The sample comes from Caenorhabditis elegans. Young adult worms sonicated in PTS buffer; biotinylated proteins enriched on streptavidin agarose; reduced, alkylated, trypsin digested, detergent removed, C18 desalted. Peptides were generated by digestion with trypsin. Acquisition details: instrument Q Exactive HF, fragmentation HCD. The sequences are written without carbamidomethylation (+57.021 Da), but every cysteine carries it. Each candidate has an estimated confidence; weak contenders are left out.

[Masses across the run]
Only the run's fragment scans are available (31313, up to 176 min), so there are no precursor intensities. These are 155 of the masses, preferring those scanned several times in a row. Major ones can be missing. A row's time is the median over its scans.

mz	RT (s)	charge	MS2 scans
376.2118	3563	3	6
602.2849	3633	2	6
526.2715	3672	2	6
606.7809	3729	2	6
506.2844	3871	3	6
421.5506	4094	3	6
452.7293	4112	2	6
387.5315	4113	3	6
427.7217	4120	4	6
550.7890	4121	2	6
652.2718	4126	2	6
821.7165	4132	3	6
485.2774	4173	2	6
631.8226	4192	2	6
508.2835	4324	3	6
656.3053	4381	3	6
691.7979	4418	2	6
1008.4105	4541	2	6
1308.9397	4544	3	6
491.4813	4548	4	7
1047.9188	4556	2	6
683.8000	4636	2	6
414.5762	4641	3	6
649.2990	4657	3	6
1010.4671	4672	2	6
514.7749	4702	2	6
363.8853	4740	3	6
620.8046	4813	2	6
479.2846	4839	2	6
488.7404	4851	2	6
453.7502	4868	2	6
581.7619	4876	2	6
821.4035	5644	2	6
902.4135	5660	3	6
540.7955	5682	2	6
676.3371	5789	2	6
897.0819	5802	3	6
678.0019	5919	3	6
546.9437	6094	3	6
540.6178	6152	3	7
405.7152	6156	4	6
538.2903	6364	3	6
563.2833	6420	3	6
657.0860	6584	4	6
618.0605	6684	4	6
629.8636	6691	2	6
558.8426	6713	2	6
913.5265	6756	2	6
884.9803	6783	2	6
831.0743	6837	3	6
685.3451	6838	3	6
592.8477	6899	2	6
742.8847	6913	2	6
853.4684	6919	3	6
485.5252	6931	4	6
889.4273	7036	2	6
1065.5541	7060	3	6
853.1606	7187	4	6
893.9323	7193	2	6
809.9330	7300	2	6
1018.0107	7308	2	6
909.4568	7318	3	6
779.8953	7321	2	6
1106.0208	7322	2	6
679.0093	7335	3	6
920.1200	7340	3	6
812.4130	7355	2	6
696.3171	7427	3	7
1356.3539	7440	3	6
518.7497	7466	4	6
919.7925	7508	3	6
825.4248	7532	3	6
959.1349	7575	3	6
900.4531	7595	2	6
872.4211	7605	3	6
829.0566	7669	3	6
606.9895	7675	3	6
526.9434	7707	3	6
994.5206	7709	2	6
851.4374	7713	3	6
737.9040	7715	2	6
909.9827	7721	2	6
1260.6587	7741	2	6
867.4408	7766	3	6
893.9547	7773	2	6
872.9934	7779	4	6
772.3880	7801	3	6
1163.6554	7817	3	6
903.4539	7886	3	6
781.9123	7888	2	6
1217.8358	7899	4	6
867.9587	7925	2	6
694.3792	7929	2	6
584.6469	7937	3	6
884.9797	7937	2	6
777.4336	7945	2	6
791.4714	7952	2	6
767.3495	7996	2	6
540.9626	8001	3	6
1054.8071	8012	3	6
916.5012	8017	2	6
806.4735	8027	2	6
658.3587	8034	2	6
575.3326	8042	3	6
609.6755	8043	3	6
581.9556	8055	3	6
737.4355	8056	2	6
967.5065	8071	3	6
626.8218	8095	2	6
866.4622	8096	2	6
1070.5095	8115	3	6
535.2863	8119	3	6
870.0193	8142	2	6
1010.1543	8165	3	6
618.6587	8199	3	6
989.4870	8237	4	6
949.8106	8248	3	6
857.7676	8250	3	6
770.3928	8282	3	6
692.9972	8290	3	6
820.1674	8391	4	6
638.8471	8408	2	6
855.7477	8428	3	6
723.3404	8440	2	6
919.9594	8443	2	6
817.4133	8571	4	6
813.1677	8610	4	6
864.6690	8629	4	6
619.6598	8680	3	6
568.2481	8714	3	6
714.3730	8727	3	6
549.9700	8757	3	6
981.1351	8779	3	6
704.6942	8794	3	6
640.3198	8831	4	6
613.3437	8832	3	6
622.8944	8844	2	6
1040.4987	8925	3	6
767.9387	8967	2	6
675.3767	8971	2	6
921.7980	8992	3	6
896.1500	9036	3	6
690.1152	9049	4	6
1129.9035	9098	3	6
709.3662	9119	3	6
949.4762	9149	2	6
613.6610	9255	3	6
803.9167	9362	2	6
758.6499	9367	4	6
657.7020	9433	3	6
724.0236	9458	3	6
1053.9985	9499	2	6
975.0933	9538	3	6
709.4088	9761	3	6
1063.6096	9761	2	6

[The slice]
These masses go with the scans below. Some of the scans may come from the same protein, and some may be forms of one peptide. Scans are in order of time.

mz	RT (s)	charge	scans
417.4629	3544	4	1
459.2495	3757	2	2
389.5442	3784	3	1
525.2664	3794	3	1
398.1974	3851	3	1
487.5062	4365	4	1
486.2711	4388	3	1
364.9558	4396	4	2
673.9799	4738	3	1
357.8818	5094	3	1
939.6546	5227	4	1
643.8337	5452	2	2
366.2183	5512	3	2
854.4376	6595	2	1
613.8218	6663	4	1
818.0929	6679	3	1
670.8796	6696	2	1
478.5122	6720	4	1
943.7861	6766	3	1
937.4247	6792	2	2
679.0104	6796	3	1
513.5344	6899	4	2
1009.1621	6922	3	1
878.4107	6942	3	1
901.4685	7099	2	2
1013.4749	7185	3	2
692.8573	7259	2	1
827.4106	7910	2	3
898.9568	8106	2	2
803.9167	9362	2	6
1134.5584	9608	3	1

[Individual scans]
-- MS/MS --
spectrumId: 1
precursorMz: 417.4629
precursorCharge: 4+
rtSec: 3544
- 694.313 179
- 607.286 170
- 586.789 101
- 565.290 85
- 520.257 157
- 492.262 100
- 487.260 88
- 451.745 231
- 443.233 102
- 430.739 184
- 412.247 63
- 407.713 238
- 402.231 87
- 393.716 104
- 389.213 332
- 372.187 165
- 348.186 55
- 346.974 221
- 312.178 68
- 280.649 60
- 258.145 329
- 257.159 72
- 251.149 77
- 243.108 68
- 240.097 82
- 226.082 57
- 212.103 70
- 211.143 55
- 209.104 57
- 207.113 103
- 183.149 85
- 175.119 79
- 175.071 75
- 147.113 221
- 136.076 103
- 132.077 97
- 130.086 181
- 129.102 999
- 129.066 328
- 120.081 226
Fragment annotation: 147.113 = y1 +K | 389.213 = y3 +NQ | 520.257 = y4 +M | 607.286 = y5 +S | 694.313 = y6 +S | 451.745 = b8++ | 487.260 = b9++ +A | 129.102 = y1-H2O | 130.086 = y1-NH3 | 257.159 = y2-H2O | 258.145 = y2-NH3 | 372.187 = y3-NH3 | 211.143 = b2-NH3 | 407.713 = b7-NH3++ | 443.233 = b8-NH3++ | 565.290 = b11-H2O++ | 175.071 = internal SS | 209.104 = internal HA | 243.108 = internal NQ | 251.149 = internal HI
Candidate: KVDTHIHAASSMNQK [very likely, 90%]
From: AMP deaminase (ampd-1, A0A2C9C377)

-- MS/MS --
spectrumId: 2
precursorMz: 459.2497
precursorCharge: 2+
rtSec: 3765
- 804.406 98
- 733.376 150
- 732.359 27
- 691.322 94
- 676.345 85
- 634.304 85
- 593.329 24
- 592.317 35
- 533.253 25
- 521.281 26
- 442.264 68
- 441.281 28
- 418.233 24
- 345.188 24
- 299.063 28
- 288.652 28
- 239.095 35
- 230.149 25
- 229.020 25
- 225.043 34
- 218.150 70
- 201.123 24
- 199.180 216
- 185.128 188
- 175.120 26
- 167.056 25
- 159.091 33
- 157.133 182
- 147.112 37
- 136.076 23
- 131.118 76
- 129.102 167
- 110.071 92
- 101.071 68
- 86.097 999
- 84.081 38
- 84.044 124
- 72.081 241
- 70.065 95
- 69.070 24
Fragment annotation: 147.112 = y1 +K | 218.150 = y2 +A | 418.233 = y4 +AE | 533.253 = y5 +D | 634.304 = y6 +T | 733.376 = y7 +V | 804.406 = y8 +A | 185.128 = b2 +IA | 129.102 = y1-H2O | 201.123 = y2-NH3 | 157.133 = a2 | 72.081 = Imm-V | 84.044 = Imm-E-H2O | 84.081 = Imm-K-NH3 | 86.097 = Imm-L/I
Candidate: IAVTDAEAK [near certain, 99%]
From: E1 ubiquitin-activating enzyme (uba-1, Q27481)

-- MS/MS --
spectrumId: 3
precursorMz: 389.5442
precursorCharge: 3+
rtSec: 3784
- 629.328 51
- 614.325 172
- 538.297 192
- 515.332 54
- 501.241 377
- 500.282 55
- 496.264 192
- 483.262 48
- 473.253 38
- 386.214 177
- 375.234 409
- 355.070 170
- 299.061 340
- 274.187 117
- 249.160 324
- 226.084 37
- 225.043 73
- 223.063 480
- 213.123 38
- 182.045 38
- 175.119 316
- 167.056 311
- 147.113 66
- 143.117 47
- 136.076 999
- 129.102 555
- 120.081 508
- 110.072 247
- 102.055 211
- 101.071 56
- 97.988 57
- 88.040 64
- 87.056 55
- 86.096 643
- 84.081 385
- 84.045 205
Fragment annotation: 175.119 = y1 +R | 274.187 = y2 +V | 375.234 = y3 +T | 538.297 = y4 +Y | 500.282 = b5 | 629.328 = b6 +E | 483.262 = b5-NH3 | 84.045 = Imm-E-H2O | 84.081 = Imm-K-NH3 | 86.096 = Imm-L/I | 87.056 = Imm-N | 102.055 = Imm-E | 136.076 = Imm-Y
Candidate: KIGSNEYTVR [near certain, 99%]
From: Multifunctional protein pyr-1 (pyr-1, Q18990)

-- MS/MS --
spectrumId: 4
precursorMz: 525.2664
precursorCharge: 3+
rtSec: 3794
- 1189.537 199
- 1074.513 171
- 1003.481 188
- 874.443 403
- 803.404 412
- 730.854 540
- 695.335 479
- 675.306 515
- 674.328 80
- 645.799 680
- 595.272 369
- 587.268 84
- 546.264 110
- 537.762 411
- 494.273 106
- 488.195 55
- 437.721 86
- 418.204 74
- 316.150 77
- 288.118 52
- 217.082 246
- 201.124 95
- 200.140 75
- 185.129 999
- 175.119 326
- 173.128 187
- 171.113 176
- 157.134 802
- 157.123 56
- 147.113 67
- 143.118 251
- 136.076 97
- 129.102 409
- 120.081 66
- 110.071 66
Compared with scan 2, the neutral mass is about 656.29 Da heavier. Recurring here: that scan's b2. Moved by the same mass: scan 2's y1 to 803.404 (y6 here), y2 to 874.443 (y7 here), y4 to 1074.513 (y9 here), y5 to 1189.537 (y10 here).
Fragment annotation: 175.119 = y1 +R | 418.204 = y3 +NE | 546.264 = y4 +Q | 675.306 = y5 +E | 803.404 = y6 +K | 874.443 = y7 +A | 437.721 = y7++ | 1003.481 = y8 +E | 1074.513 = y9 +A | 537.762 = y9++ | 1189.537 = y10 +D | 595.272 = y10++ | 645.799 = y11++ +T | 695.335 = y12++ +V | 730.854 = y13++ +A | 185.129 = b2 +IA | 157.134 = a2 | 143.118 = internal AV-CO | 171.113 = internal AV | 173.128 = internal VT-CO | 200.140 = internal AK | 201.124 = internal VT | 217.082 = internal TD | 288.118 = internal TDA | 316.150 = internal VTD
Candidate: IAVTDAEAKEQNER [near certain, 99%]
From: E1 ubiquitin-activating enzyme (uba-1, Q27481)

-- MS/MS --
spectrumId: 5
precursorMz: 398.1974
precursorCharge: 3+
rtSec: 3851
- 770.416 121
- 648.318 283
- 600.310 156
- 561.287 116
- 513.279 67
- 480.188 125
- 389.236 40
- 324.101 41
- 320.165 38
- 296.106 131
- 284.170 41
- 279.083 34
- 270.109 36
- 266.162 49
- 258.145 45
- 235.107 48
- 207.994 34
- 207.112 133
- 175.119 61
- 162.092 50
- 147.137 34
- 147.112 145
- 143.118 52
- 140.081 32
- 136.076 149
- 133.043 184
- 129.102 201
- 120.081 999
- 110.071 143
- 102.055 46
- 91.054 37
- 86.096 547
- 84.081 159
Fragment annotation: 147.112 = y1 +K | 284.170 = y2 +H | 513.279 = y4 +TQ | 600.310 = y5 +S | 770.416 = y7 +GI | 324.101 = b2 +CY | 480.188 = b4 +VG | 129.102 = y1-H2O | 266.162 = y2-H2O | 133.043 = a1 | 296.106 = a2 | 258.145 = internal GIS | 84.081 = Imm-K-NH3 | 86.096 = Imm-L/I | 110.071 = Imm-H | 136.076 = Imm-Y
Candidate: CYVGISTQHK [near certain, 99%]
From: ET module (gfi-1, Q94246)

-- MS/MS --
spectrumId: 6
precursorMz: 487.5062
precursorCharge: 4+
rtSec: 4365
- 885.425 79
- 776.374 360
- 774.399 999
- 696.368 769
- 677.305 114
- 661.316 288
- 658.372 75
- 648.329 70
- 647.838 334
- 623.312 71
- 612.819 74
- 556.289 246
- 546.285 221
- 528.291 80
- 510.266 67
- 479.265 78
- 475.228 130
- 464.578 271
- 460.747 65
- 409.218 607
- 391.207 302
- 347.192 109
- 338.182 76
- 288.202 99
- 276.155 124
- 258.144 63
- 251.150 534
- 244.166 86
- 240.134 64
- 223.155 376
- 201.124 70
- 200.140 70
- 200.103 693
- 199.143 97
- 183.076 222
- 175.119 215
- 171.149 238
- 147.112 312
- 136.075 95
Fragment annotation: 147.112 = y1 +K | 276.155 = y2 +E | 347.192 = y3 +A | 647.838 = y11++ | 696.368 = y12++ +P | 464.578 = y12+++ | 251.150 = b2 +HL | 338.182 = b3 +S | 409.218 = b4 +A | 556.289 = b5 +F | 546.285 = b10++ | 258.144 = y2-H2O | 391.207 = b4-H2O | 223.155 = a2 | 528.291 = a5 | 201.124 = internal LS
Candidate: HLSAFPANRPIVCHAEK [near certain, 99%]
From: Multifunctional protein pyr-1 (pyr-1, Q18990)

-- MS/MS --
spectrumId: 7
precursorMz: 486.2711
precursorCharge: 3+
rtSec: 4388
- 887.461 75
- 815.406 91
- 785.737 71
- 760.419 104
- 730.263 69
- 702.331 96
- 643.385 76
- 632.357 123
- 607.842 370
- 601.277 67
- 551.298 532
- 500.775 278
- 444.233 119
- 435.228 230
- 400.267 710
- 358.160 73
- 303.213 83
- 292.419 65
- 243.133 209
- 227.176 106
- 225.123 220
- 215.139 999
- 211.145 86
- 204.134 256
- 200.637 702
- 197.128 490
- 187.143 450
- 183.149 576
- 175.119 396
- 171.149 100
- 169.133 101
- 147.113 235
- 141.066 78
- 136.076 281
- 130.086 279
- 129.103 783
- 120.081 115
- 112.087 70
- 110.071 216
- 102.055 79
Fragment annotation: 175.119 = y1 +R | 303.213 = y2 +K | 400.267 = y3 +P | 200.637 = y3++ | 643.385 = y5 +KD | 887.461 = y7 +ED | 444.233 = y7++ | 500.775 = y8++ +L | 551.298 = y9++ +T | 607.842 = y10++ +L | 243.133 = b2 +EL | 435.228 = y7-H2O++ | 225.123 = b2-H2O | 102.055 = a1 | 215.139 = a2 | 227.176 = internal LL | 358.160 = internal LED | 112.087 = Imm-R-NH3
Candidate: ELLTLEDKDPKR [near certain, 99%]
From: Small ribosomal subunit protein uS4 (rps-9, Q20228)

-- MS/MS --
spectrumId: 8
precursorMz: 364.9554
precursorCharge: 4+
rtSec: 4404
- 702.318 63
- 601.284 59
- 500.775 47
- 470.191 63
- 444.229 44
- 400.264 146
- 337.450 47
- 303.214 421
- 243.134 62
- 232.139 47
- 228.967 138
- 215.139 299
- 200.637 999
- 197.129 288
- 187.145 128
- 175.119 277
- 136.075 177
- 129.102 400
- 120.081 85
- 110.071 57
The same neutral mass as scan 7, in a different charge state and at about the same time. Recurring here: that scan's b2, y1, y2, y3, y3++, y7++ and y8++.
Fragment annotation: 175.119 = y1 +R | 303.214 = y2 +K | 400.264 = y3 +P | 200.637 = y3++ | 444.229 = y7++ | 500.775 = y8++ +L | 243.134 = b2 +EL | 215.139 = a2
Candidate: ELLTLEDKDPKR [near certain, 99%]
From: Small ribosomal subunit protein uS4 (rps-9, Q20228)

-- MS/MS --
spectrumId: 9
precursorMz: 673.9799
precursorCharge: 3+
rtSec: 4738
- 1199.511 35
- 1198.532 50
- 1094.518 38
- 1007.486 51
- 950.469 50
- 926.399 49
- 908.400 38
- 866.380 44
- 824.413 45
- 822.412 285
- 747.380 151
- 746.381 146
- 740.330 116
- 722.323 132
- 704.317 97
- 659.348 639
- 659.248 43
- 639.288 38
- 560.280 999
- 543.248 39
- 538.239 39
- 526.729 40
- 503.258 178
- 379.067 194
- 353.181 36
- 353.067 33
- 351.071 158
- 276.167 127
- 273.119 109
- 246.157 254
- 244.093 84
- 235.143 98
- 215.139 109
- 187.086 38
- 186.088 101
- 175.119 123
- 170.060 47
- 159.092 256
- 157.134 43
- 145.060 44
Fragment annotation: nothing assigned
Candidate: none found

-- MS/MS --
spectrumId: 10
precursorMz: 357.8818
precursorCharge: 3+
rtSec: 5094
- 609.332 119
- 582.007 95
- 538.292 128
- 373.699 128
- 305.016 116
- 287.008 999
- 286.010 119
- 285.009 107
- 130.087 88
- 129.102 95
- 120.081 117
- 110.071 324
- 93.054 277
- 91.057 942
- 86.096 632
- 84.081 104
Fragment annotation: 538.292 = y4 | 609.332 = y5 +A | 373.699 = y6++ +H | 86.096 = Imm-L/I | 110.071 = Imm-H
Candidate: VLLHAYLSR [very likely, 90%]
From: J domain-containing protein (dnj-29, Q9U1V9)

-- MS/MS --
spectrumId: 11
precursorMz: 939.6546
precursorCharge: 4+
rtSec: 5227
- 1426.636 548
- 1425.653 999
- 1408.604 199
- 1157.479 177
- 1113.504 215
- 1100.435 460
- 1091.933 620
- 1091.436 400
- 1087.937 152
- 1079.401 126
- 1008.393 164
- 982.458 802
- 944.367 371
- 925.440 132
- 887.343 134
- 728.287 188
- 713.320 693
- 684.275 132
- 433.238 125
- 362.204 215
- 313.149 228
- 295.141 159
Fragment annotation: 362.204 = y3 +SQK | 433.238 = y4 +A | 925.440 = y8 | 982.458 = y9 +G | 1113.504 = y10 +M | 1425.653 = y13 +PSQ | 713.320 = y13++ | 684.275 = b6 | 944.367 = b16++ | 1008.393 = b17++ +Q | 1408.604 = y13-NH3 | 1100.435 = b19-H2O++ | 1157.479 = b20-NH3++ | 295.141 = internal PSQ-H2O | 313.149 = internal PSQ
Candidate: MVDSNHPDYSHECSIDQTTIPSQMGSNQYASQK [very likely, 90%]
From: Protein unc-87 (unc-87, P37806)

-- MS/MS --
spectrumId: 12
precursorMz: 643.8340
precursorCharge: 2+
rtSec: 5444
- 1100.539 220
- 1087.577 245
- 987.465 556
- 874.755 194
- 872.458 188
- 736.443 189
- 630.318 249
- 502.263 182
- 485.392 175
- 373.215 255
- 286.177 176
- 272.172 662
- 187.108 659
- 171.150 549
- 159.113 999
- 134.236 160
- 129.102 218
Fragment annotation: 272.172 = y2 +PR | 502.263 = y4 +TE | 630.318 = y5 +Q | 872.458 = y7 +EI | 987.465 = y8 +D | 1100.539 = y9 +L | 187.108 = b2 +SV | 159.113 = a2
Candidate: SVLDEIQTEPR [near certain, 99%]
From: AMP deaminase (ampd-1, A0A2C9C377)

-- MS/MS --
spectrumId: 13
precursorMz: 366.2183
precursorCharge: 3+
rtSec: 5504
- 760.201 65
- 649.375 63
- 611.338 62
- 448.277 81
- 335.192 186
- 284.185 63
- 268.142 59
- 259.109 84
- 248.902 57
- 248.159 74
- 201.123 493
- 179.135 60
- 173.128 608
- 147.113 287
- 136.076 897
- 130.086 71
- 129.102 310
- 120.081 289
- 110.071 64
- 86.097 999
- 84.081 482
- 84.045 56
Fragment annotation: 147.113 = y1 +K | 248.159 = y2 +T | 335.192 = y3 +S | 448.277 = y4 +L | 611.338 = y5 +Y | 649.375 = b5 | 129.102 = y1-H2O | 130.086 = y1-NH3 | 173.128 = internal LS-CO | 201.123 = internal LS | 84.081 = Imm-K-NH3 | 86.097 = Imm-L/I | 120.081 = Imm-F | 136.076 = Imm-Y
Candidate: KFPLYLSTK [near certain, 99%]
From: Isocitrate dehydrogenase [NADP] (idh-1, H9G2T4)

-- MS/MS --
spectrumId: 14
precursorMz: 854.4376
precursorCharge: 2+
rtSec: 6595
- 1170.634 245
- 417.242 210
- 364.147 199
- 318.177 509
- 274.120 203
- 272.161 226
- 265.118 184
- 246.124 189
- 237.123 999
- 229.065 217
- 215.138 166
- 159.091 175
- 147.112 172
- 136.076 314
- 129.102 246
Fragment annotation: 147.112 = y1 +K | 318.177 = y3 +GN | 417.242 = y4 +V | 1170.634 = y11 | 265.118 = b2 +TY | 129.102 = y1-H2O | 237.123 = a2 | 246.124 = internal SW-CO | 274.120 = internal SW | 136.076 = Imm-Y | 159.091 = Imm-W
Candidate: TYSWENAQVVLVGNK [very likely, 90%]
From: Ras-related protein Rab-3 (rab-3, Q94986)

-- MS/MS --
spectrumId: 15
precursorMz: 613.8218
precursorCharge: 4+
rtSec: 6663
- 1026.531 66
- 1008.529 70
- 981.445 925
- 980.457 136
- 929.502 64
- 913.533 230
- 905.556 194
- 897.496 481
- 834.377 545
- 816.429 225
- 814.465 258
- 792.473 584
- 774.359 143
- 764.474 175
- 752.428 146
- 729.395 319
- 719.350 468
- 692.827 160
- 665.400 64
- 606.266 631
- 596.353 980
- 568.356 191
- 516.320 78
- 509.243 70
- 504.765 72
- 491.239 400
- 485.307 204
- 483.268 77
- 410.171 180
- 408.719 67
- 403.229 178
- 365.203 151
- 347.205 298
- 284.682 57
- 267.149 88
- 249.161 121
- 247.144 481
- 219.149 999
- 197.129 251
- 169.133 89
Fragment annotation: 403.229 = y4 | 897.496 = y8 | 1026.531 = y9 +E | 692.827 = y12++ +DNE | 774.359 = y13++ +Y | 483.268 = b5 | 596.353 = b6 +L | 347.205 = b7++ +P | 792.473 = b8 +V | 905.556 = b9 +L | 1008.529 = y9-H2O | 504.765 = y9-H2O++ | 568.356 = a6 | 764.474 = a8
Candidate: TGRPALPVLYDNEEPFHIGQAK [very likely, 90%]
From: transketolase (tkt-1, O17759)

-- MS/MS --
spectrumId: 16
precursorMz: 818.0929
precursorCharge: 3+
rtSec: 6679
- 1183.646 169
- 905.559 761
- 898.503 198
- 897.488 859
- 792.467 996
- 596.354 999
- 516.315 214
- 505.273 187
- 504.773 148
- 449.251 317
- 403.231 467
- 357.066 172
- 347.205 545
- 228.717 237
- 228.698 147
Same neutral mass as scan 15, at another charge and at about the same time. The peaks in common include scan 15's b6, b7++, b8, b9, y4 and y8.
Fragment annotation: 403.231 = y4 | 516.315 = y5 +I | 897.488 = y8 +PFH | 449.251 = y8++ | 596.354 = b6 | 347.205 = b7++ +P | 792.467 = b8 +V | 905.559 = b9 +L | 1183.646 = b11 +YD | 504.773 = y9-H2O++ | 505.273 = y9-H2O++ M+1
Candidate: TGRPALPVLYDNEEPFHIGQAK [very likely, 90%]
From: transketolase (tkt-1, O17759)

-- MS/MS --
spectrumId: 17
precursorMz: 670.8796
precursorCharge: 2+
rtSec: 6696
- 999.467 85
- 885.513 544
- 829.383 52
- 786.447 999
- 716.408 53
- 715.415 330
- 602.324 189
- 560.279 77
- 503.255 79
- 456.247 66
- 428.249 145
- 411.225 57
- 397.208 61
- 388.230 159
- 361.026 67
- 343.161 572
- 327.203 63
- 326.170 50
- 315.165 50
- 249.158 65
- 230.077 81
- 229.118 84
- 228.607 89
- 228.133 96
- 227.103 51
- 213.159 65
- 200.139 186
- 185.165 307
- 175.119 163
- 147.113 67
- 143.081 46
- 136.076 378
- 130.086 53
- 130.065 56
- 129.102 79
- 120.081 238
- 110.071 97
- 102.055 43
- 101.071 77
Fragment annotation: 175.119 = y1 +R | 388.230 = y3 +VN | 503.255 = y4 +D | 602.324 = y5 +V | 715.415 = y6 +I | 786.447 = y7 +A | 885.513 = y8 +V | 229.118 = b2 +LD | 343.161 = b3 +N | 456.247 = b4 +L | 315.165 = a3 | 428.249 = a4 | 185.165 = internal LV-CO | 200.139 = internal NL-CO | 213.159 = internal LV | 228.133 = internal NL | 230.077 = internal DN | 327.203 = internal NLV
Candidate: LDNLVAIVDVNR [near certain, 99%]
From: transketolase (tkt-1, O17759)

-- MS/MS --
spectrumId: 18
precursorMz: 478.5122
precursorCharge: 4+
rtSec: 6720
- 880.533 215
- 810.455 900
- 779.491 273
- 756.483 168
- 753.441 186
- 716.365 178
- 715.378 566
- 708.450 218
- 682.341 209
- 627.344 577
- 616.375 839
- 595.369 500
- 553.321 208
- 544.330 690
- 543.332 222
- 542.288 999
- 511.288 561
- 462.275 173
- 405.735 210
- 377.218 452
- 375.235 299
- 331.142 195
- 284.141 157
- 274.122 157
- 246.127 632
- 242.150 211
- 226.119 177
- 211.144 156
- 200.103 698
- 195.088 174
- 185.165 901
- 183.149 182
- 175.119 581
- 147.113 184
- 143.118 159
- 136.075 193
Fragment annotation: 175.119 = y1 +R | 375.235 = y3 +LS | 616.375 = y5 +QI | 753.441 = y6 +H | 377.218 = y6++ | 810.455 = y7 +G | 405.735 = y7++ | 462.275 = y8++ +L | 542.288 = y9++ +C | 627.344 = y11++ +GI | 511.288 = b5 | 715.378 = b7 +FG | 183.149 = internal PI-CO | 195.088 = internal GH | 211.144 = internal PI | 242.150 = internal QI | 246.127 = internal IC-CO | 274.122 = internal IC | 331.142 = internal GIC
Candidate: GDKPIFGICLGHQILSR [near certain, 99%]
From: Multifunctional protein pyr-1 (pyr-1, Q18990)
Probably co-isolated: IVDPQTALGLLHR, charge 3, m/z 478.28; its peaks: 595.369 = y5 | 708.450 = y6 | 779.491 = y7 | 880.533 = y8

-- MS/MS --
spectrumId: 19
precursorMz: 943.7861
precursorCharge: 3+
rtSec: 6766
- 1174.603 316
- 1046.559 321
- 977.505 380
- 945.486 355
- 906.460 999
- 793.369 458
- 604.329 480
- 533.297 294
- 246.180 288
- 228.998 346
Fragment annotation: 246.180 = y2 +VK | 533.297 = y5 +TGE | 604.329 = y6 +A | 945.486 = y9 +QNV | 1046.559 = y10 +T | 1174.603 = y12 +GA | 793.369 = b7 | 906.460 = b8 +L | 977.505 = b9 +A
Candidate: KDDYSALLASDDVDFGATQNVATGEVK [very likely, 90%]
From: AP-3 complex subunit delta (apd-3, O16637)

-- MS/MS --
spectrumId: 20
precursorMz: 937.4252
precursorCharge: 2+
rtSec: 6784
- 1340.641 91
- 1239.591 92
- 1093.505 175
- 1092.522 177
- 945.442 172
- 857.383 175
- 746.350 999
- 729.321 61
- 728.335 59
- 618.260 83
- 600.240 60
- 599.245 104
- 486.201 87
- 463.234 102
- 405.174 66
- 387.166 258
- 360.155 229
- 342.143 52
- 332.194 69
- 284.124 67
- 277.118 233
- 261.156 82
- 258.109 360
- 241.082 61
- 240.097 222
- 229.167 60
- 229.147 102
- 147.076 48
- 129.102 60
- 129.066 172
Fragment annotation: 261.156 = y2 +NK | 332.194 = y3 +A | 463.234 = y4 +M | 746.350 = y7 +PGE | 945.442 = y9 +AQ | 1092.522 = y10 +F | 1239.591 = y11 +F | 1340.641 = y12 +T | 258.109 = b2 +EQ | 405.174 = b3 +F | 129.102 = y1-H2O | 728.335 = y7-H2O | 729.321 = y7-NH3 | 857.383 = y8-NH3 | 240.097 = b2-H2O | 241.082 = b2-NH3 | 387.166 = b3-H2O | 277.118 = internal FE | 284.124 = internal PGE | 486.201 = internal PGEMA
Candidate: EQFETFFAQPGEMANK [near certain, 99%]
From: E1 ubiquitin-activating enzyme (uba-1, Q27481)

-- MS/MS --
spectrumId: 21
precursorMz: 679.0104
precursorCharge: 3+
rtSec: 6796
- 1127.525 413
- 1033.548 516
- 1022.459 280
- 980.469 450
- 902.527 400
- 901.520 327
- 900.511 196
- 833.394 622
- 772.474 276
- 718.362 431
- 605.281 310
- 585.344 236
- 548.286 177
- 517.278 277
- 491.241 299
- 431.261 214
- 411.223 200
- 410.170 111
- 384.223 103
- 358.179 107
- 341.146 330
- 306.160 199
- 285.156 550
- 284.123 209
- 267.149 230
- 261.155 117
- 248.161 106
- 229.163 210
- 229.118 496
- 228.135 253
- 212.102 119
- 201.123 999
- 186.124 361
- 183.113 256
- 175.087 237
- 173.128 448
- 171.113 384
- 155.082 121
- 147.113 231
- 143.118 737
Fragment annotation: 147.113 = y1 +K | 248.161 = y2 +T | 411.223 = y3 +Y | 548.286 = y4 +H | 1033.548 = y8 | 517.278 = y8++ | 171.113 = b2 +GL | 285.156 = b3 +N | 384.223 = b4 +V | 267.149 = b3-H2O | 143.118 = a2
Candidate: GLNVSLSTDDPLQFHYTK [very likely, 90%]
From: AMP deaminase (ampd-1, A0A2C9C377)
Probably co-isolated: EVFFDLNGQMR, charge 2, m/z 678.32; its peaks: 229.118 = b2 | 306.160 = y2 | 491.241 = y4 | 605.281 = y5 | 833.394 = y7 | 980.469 = y8

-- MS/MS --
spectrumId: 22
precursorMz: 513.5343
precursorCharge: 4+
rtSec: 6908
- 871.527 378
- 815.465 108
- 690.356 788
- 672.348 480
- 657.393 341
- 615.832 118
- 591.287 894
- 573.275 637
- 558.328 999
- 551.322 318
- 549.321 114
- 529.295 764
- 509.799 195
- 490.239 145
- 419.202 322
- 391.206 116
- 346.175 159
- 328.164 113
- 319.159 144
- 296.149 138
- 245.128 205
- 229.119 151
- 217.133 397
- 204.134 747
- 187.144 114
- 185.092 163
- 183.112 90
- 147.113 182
Fragment annotation: 147.113 = y1 +K | 204.134 = y2 +G | 319.159 = y3 +D | 529.295 = y5 +PL | 657.393 = y6 +K | 871.527 = y8 +TI | 509.799 = y9++ +F | 558.328 = y10++ +P | 615.832 = y11++ +D | 549.321 = y10-H2O++ | 419.202 = b4-H2O | 490.239 = b5-H2O | 591.287 = b6-H2O | 296.149 = b6-H2O++ | 690.356 = b7-H2O | 217.133 = internal PF-CO | 229.119 = internal ID | 245.128 = internal PF | 328.164 = internal PFT-H2O | 346.175 = internal PFT
Candidate: EGIHATVIDPFTIKPLDGK [near certain, 99%]
From: transketolase (tkt-1, O17759)

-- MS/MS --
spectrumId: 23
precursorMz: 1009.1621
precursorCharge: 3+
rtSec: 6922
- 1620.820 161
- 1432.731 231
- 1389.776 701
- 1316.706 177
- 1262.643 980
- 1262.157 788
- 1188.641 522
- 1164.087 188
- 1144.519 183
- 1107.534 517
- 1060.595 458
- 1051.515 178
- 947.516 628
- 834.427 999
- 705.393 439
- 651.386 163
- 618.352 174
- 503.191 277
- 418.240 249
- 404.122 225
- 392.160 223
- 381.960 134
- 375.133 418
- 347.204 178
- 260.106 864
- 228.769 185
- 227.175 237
Fragment annotation: 651.386 = y5 | 1389.776 = y12 | 1107.534 = y21++ | 1164.087 = y22++ +I | 1262.157 = y24++ +PV | 260.106 = b2 +VC | 375.133 = b3 +D | 503.191 = b4 +Q | 404.122 = internal CDQ
Candidate: VCDQPVINGGDGTGEHPTQALLDVYTIR [very likely, 90%]
From: Multifunctional protein pyr-1 (pyr-1, Q18990)

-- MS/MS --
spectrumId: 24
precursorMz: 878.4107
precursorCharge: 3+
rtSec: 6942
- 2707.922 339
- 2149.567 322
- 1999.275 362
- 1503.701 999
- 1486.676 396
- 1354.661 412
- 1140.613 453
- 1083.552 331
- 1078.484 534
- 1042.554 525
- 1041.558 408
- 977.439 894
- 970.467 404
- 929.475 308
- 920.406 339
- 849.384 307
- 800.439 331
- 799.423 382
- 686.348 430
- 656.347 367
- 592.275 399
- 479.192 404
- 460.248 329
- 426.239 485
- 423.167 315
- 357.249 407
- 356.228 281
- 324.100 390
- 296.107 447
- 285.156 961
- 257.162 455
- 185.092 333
Fragment annotation: 479.192 = y4 | 592.275 = y5 +L | 849.384 = y7 +EQ | 920.406 = y8 +A | 977.439 = y9 +G | 1078.484 = y10 +T | 1503.701 = y14 | 324.100 = b2 +CY | 423.167 = b3 +V | 1486.676 = y14-NH3 | 296.107 = a2
Candidate: CYVGLYSTSVPSLQTGAEQLCDGK [very likely, 90%]
From: ET module (gfi-1, Q94246)

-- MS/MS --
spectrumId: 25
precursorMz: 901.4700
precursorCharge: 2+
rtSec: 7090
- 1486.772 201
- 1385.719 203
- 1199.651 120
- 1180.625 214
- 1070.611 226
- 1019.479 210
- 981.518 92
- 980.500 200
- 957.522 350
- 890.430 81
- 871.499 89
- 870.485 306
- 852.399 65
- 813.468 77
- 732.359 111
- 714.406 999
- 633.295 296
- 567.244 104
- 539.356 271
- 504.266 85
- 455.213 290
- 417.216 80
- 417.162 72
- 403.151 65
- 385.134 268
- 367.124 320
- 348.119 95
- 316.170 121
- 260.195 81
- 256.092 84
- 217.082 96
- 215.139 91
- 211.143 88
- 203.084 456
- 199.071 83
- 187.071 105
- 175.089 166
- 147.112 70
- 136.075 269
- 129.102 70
Fragment annotation: 147.112 = y1 +K | 260.195 = y2 +L | 504.266 = y4 +ED | 714.406 = y6 +PL | 813.468 = y7 +V | 870.485 = y8 +G | 957.522 = y9 +S | 1070.611 = y10 +L | 1199.651 = y11 +E | 1385.719 = y13 +GE | 1486.772 = y14 +T | 203.084 = b2 +MA | 316.170 = b3 +I | 417.216 = b4 +T | 129.102 = y1-H2O | 175.089 = a2 | 187.071 = internal GE | 211.143 = internal PL | 215.139 = internal IT | 417.162 = internal TGEE | 455.213 = internal PLED
Candidate: MAITGEELSGVPLEDLK [near certain, 99%]
From: AMP deaminase (ampd-1, A0A2C9C377)

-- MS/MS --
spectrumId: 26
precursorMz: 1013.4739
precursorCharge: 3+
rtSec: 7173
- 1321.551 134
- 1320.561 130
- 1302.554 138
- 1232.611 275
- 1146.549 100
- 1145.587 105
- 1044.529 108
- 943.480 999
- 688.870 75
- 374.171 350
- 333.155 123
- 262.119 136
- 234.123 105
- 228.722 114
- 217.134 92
Fragment annotation: 943.480 = y8 | 1044.529 = y9 +T | 1145.587 = y10 +T | 1232.611 = y11 +S | 262.119 = b2 +NF | 333.155 = b3 +A | 1320.561 = b13 | 374.171 = y3-NH3 | 1302.554 = b13-H2O | 234.123 = a2
Candidate: NFAFGNADHSTASPFEISTTPIEVNESR [very likely, 90%]
From: AMP deaminase (ampd-1, A0A2C9C377)

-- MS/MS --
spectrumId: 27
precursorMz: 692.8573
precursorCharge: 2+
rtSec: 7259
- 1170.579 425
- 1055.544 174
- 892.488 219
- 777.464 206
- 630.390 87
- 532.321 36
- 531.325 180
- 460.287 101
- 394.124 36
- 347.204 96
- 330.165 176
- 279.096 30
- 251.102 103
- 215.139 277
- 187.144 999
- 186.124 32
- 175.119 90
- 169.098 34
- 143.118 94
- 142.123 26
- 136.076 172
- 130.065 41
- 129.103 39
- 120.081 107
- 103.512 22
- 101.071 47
Fragment annotation: 175.119 = y1 +R | 347.204 = y3 +AT | 460.287 = y4 +L | 531.325 = y5 +A | 630.390 = y6 +V | 777.464 = y7 +F | 892.488 = y8 +D | 1055.544 = y9 +Y | 1170.579 = y10 +D | 215.139 = b2 +TL | 330.165 = b3 +D | 187.144 = a2 | 251.102 = internal DY-CO | 279.096 = internal DY | 394.124 = internal DYD | 120.081 = Imm-F | 136.076 = Imm-Y
Candidate: TLDYDFVALATR [near certain, 99%]
From: Multifunctional protein pyr-1 (pyr-1, Q18990)

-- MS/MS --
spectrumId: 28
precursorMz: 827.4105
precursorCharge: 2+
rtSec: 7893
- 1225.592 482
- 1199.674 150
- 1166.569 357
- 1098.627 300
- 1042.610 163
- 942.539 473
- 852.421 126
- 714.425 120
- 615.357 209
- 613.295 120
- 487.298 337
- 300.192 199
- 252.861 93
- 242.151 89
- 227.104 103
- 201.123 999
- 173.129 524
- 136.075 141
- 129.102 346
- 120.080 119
Fragment annotation: 852.421 = y7 | 1225.592 = y10 +PEF | 613.295 = y10++ | 201.123 = b2 +SL | 300.192 = b3 +V | 129.102 = y1-H2O | 173.129 = a2 | 227.104 = internal EP | 120.080 = Imm-F | 136.075 = Imm-Y
Candidate: SLVEPEFGIWDYAK [very likely, 90%]
From: E1 ubiquitin-activating enzyme (uba-1, Q27481)

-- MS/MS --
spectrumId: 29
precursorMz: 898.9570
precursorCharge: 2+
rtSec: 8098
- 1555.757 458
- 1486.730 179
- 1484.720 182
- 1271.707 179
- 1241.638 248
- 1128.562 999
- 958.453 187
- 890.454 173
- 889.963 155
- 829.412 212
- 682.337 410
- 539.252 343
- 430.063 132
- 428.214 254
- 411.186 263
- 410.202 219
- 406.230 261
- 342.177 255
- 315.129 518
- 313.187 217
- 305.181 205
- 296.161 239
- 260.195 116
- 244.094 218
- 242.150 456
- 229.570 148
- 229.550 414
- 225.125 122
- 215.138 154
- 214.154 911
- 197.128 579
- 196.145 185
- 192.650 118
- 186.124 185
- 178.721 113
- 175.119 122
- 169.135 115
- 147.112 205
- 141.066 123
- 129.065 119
Fragment annotation: 147.112 = y1 +K | 305.181 = y3 +SA | 406.230 = y4 +T | 682.337 = y6 +FE | 829.412 = y7 +F | 958.453 = y8 +E | 1128.562 = y10 +GL | 1241.638 = y11 +L | 1484.720 = y13 +DQ | 1555.757 = y14 +A | 242.150 = b2 +QL | 313.187 = b3 +A | 428.214 = b4 +D | 225.125 = b2-NH3 | 296.161 = b3-NH3 | 410.202 = b4-H2O | 411.186 = b4-NH3 | 539.252 = b5-NH3 | 214.154 = a2 | 889.963 = prec-H2O++ | 890.454 = prec-NH3++ | 244.094 = internal DQ | 315.129 = internal ADQ
Candidate: QLADQLGLEFFETSAK [near certain, 99%]
From: Ras-related protein Rab-3 (rab-3, Q94986)

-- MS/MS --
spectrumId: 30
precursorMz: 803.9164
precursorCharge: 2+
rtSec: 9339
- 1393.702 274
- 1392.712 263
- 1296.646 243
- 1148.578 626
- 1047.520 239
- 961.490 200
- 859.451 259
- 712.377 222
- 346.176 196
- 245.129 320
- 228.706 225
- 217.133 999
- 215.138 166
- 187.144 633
Fragment annotation: 712.377 = y6 | 859.451 = y7 +F | 1047.520 = y9 +ST | 1148.578 = y10 +T | 1392.712 = y12 +PF | 215.138 = b2 +TI | 187.144 = a2 | 217.133 = internal PF-CO | 245.129 = internal PF | 346.176 = internal PFT
Candidate: TIPFTSTFAAFFTR [very likely, 90%]
From: transketolase (tkt-1, O17759)

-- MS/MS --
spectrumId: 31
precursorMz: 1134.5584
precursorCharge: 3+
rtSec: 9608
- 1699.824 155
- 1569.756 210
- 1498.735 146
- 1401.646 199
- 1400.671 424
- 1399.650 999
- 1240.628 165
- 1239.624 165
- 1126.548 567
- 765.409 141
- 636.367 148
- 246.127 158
Fragment annotation: 636.367 = y6 | 765.409 = y7 +E | 1126.548 = y10 +ETM | 1239.624 = y11 +I | 1399.650 = y12 +C | 1569.756 = y14 +AV | 1240.628 = y11 M+1
Candidate: ATLDKNSALETFANNLEAVCIETMEAGFLTK [toss-up, 60%]
From: Isocitrate dehydrogenase [NADP] (idh-1, H9G2T4), if the peptide is right

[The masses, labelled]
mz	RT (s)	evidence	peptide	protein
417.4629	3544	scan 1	KVDTHIHAASSMNQK	ampd-1
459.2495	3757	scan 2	IAVTDAEAK	uba-1
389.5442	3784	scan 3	KIGSNEYTVR	pyr-1
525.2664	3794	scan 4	IAVTDAEAKEQNER	uba-1
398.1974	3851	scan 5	CYVGISTQHK	gfi-1
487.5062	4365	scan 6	HLSAFPANRPIVCHAEK	pyr-1
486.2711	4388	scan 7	ELLTLEDKDPKR	rps-9
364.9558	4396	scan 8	ELLTLEDKDPKR	rps-9
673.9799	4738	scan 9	unassigned	-
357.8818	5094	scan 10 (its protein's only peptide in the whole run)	VLLHAYLSR	dnj-29 (rests on one peptide)
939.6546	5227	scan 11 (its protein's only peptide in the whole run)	MVDSNHPDYSHECSIDQTTIPSQMGSNQYASQK	unc-87 (rests on one peptide)
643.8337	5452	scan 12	SVLDEIQTEPR	ampd-1
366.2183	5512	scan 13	KFPLYLSTK	idh-1
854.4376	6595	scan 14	TYSWENAQVVLVGNK	rab-3
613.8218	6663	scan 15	TGRPALPVLYDNEEPFHIGQAK	tkt-1
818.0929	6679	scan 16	TGRPALPVLYDNEEPFHIGQAK	tkt-1
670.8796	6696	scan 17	LDNLVAIVDVNR	tkt-1
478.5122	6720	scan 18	GDKPIFGICLGHQILSR	pyr-1
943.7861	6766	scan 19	KDDYSALLASDDVDFGATQNVATGEVK	apd-3
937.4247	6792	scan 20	EQFETFFAQPGEMANK	uba-1
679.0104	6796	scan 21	GLNVSLSTDDPLQFHYTK	ampd-1
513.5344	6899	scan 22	EGIHATVIDPFTIKPLDGK	tkt-1
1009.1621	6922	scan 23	VCDQPVINGGDGTGEHPTQALLDVYTIR	pyr-1
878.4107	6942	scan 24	CYVGLYSTSVPSLQTGAEQLCDGK	gfi-1
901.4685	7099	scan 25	MAITGEELSGVPLEDLK	ampd-1
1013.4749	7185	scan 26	NFAFGNADHSTASPFEISTTPIEVNESR	ampd-1
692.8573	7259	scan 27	TLDYDFVALATR	pyr-1
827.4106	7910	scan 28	SLVEPEFGIWDYAK	uba-1
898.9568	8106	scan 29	QLADQLGLEFFETSAK	rab-3
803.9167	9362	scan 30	TIPFTSTFAAFFTR	tkt-1
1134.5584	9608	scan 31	ATLDKNSALETFANNLEAVCIETMEAGFLTK (uncertain)	idh-1, if the peptide is right

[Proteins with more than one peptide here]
- Scans 1, 12, 21, 25 and 26: 5 peptides of AMP deaminase (ampd-1, A0A2C9C377). These scans cover residues 211-238, 266-276, 299-315, 499-513 and 841-858 of its 948 residues.
- Scans 2, 4, 20 and 28: 4 peptides of E1 ubiquitin-activating enzyme (uba-1, Q27481). These scans cover residues 362-375, 699-714 and 857-870 of its 1113 residues.
- Scans 3, 6, 18, 23 and 27: 5 peptides of Multifunctional protein pyr-1 (pyr-1, Q18990). These scans cover residues 247-263, 880-889, 1231-1242, 1589-1605 and 1991-2018 of its 2198 residues.
- Scans 5 and 24: 2 peptides of ET module (gfi-1, Q94246). These scans cover residues 713-722 and 1103-1126 of its 2153 residues.
- Scans 14 and 29: 2 peptides of Ras-related protein Rab-3 (rab-3, Q94986). These scans cover residues 122-136 and 152-167 of its 219 residues.
- Scans 15, 16, 17, 22 and 30: 4 peptides of transketolase (tkt-1, O17759). These scans cover residues 171-182, 380-393, 470-491 and 523-541 of its 618 residues.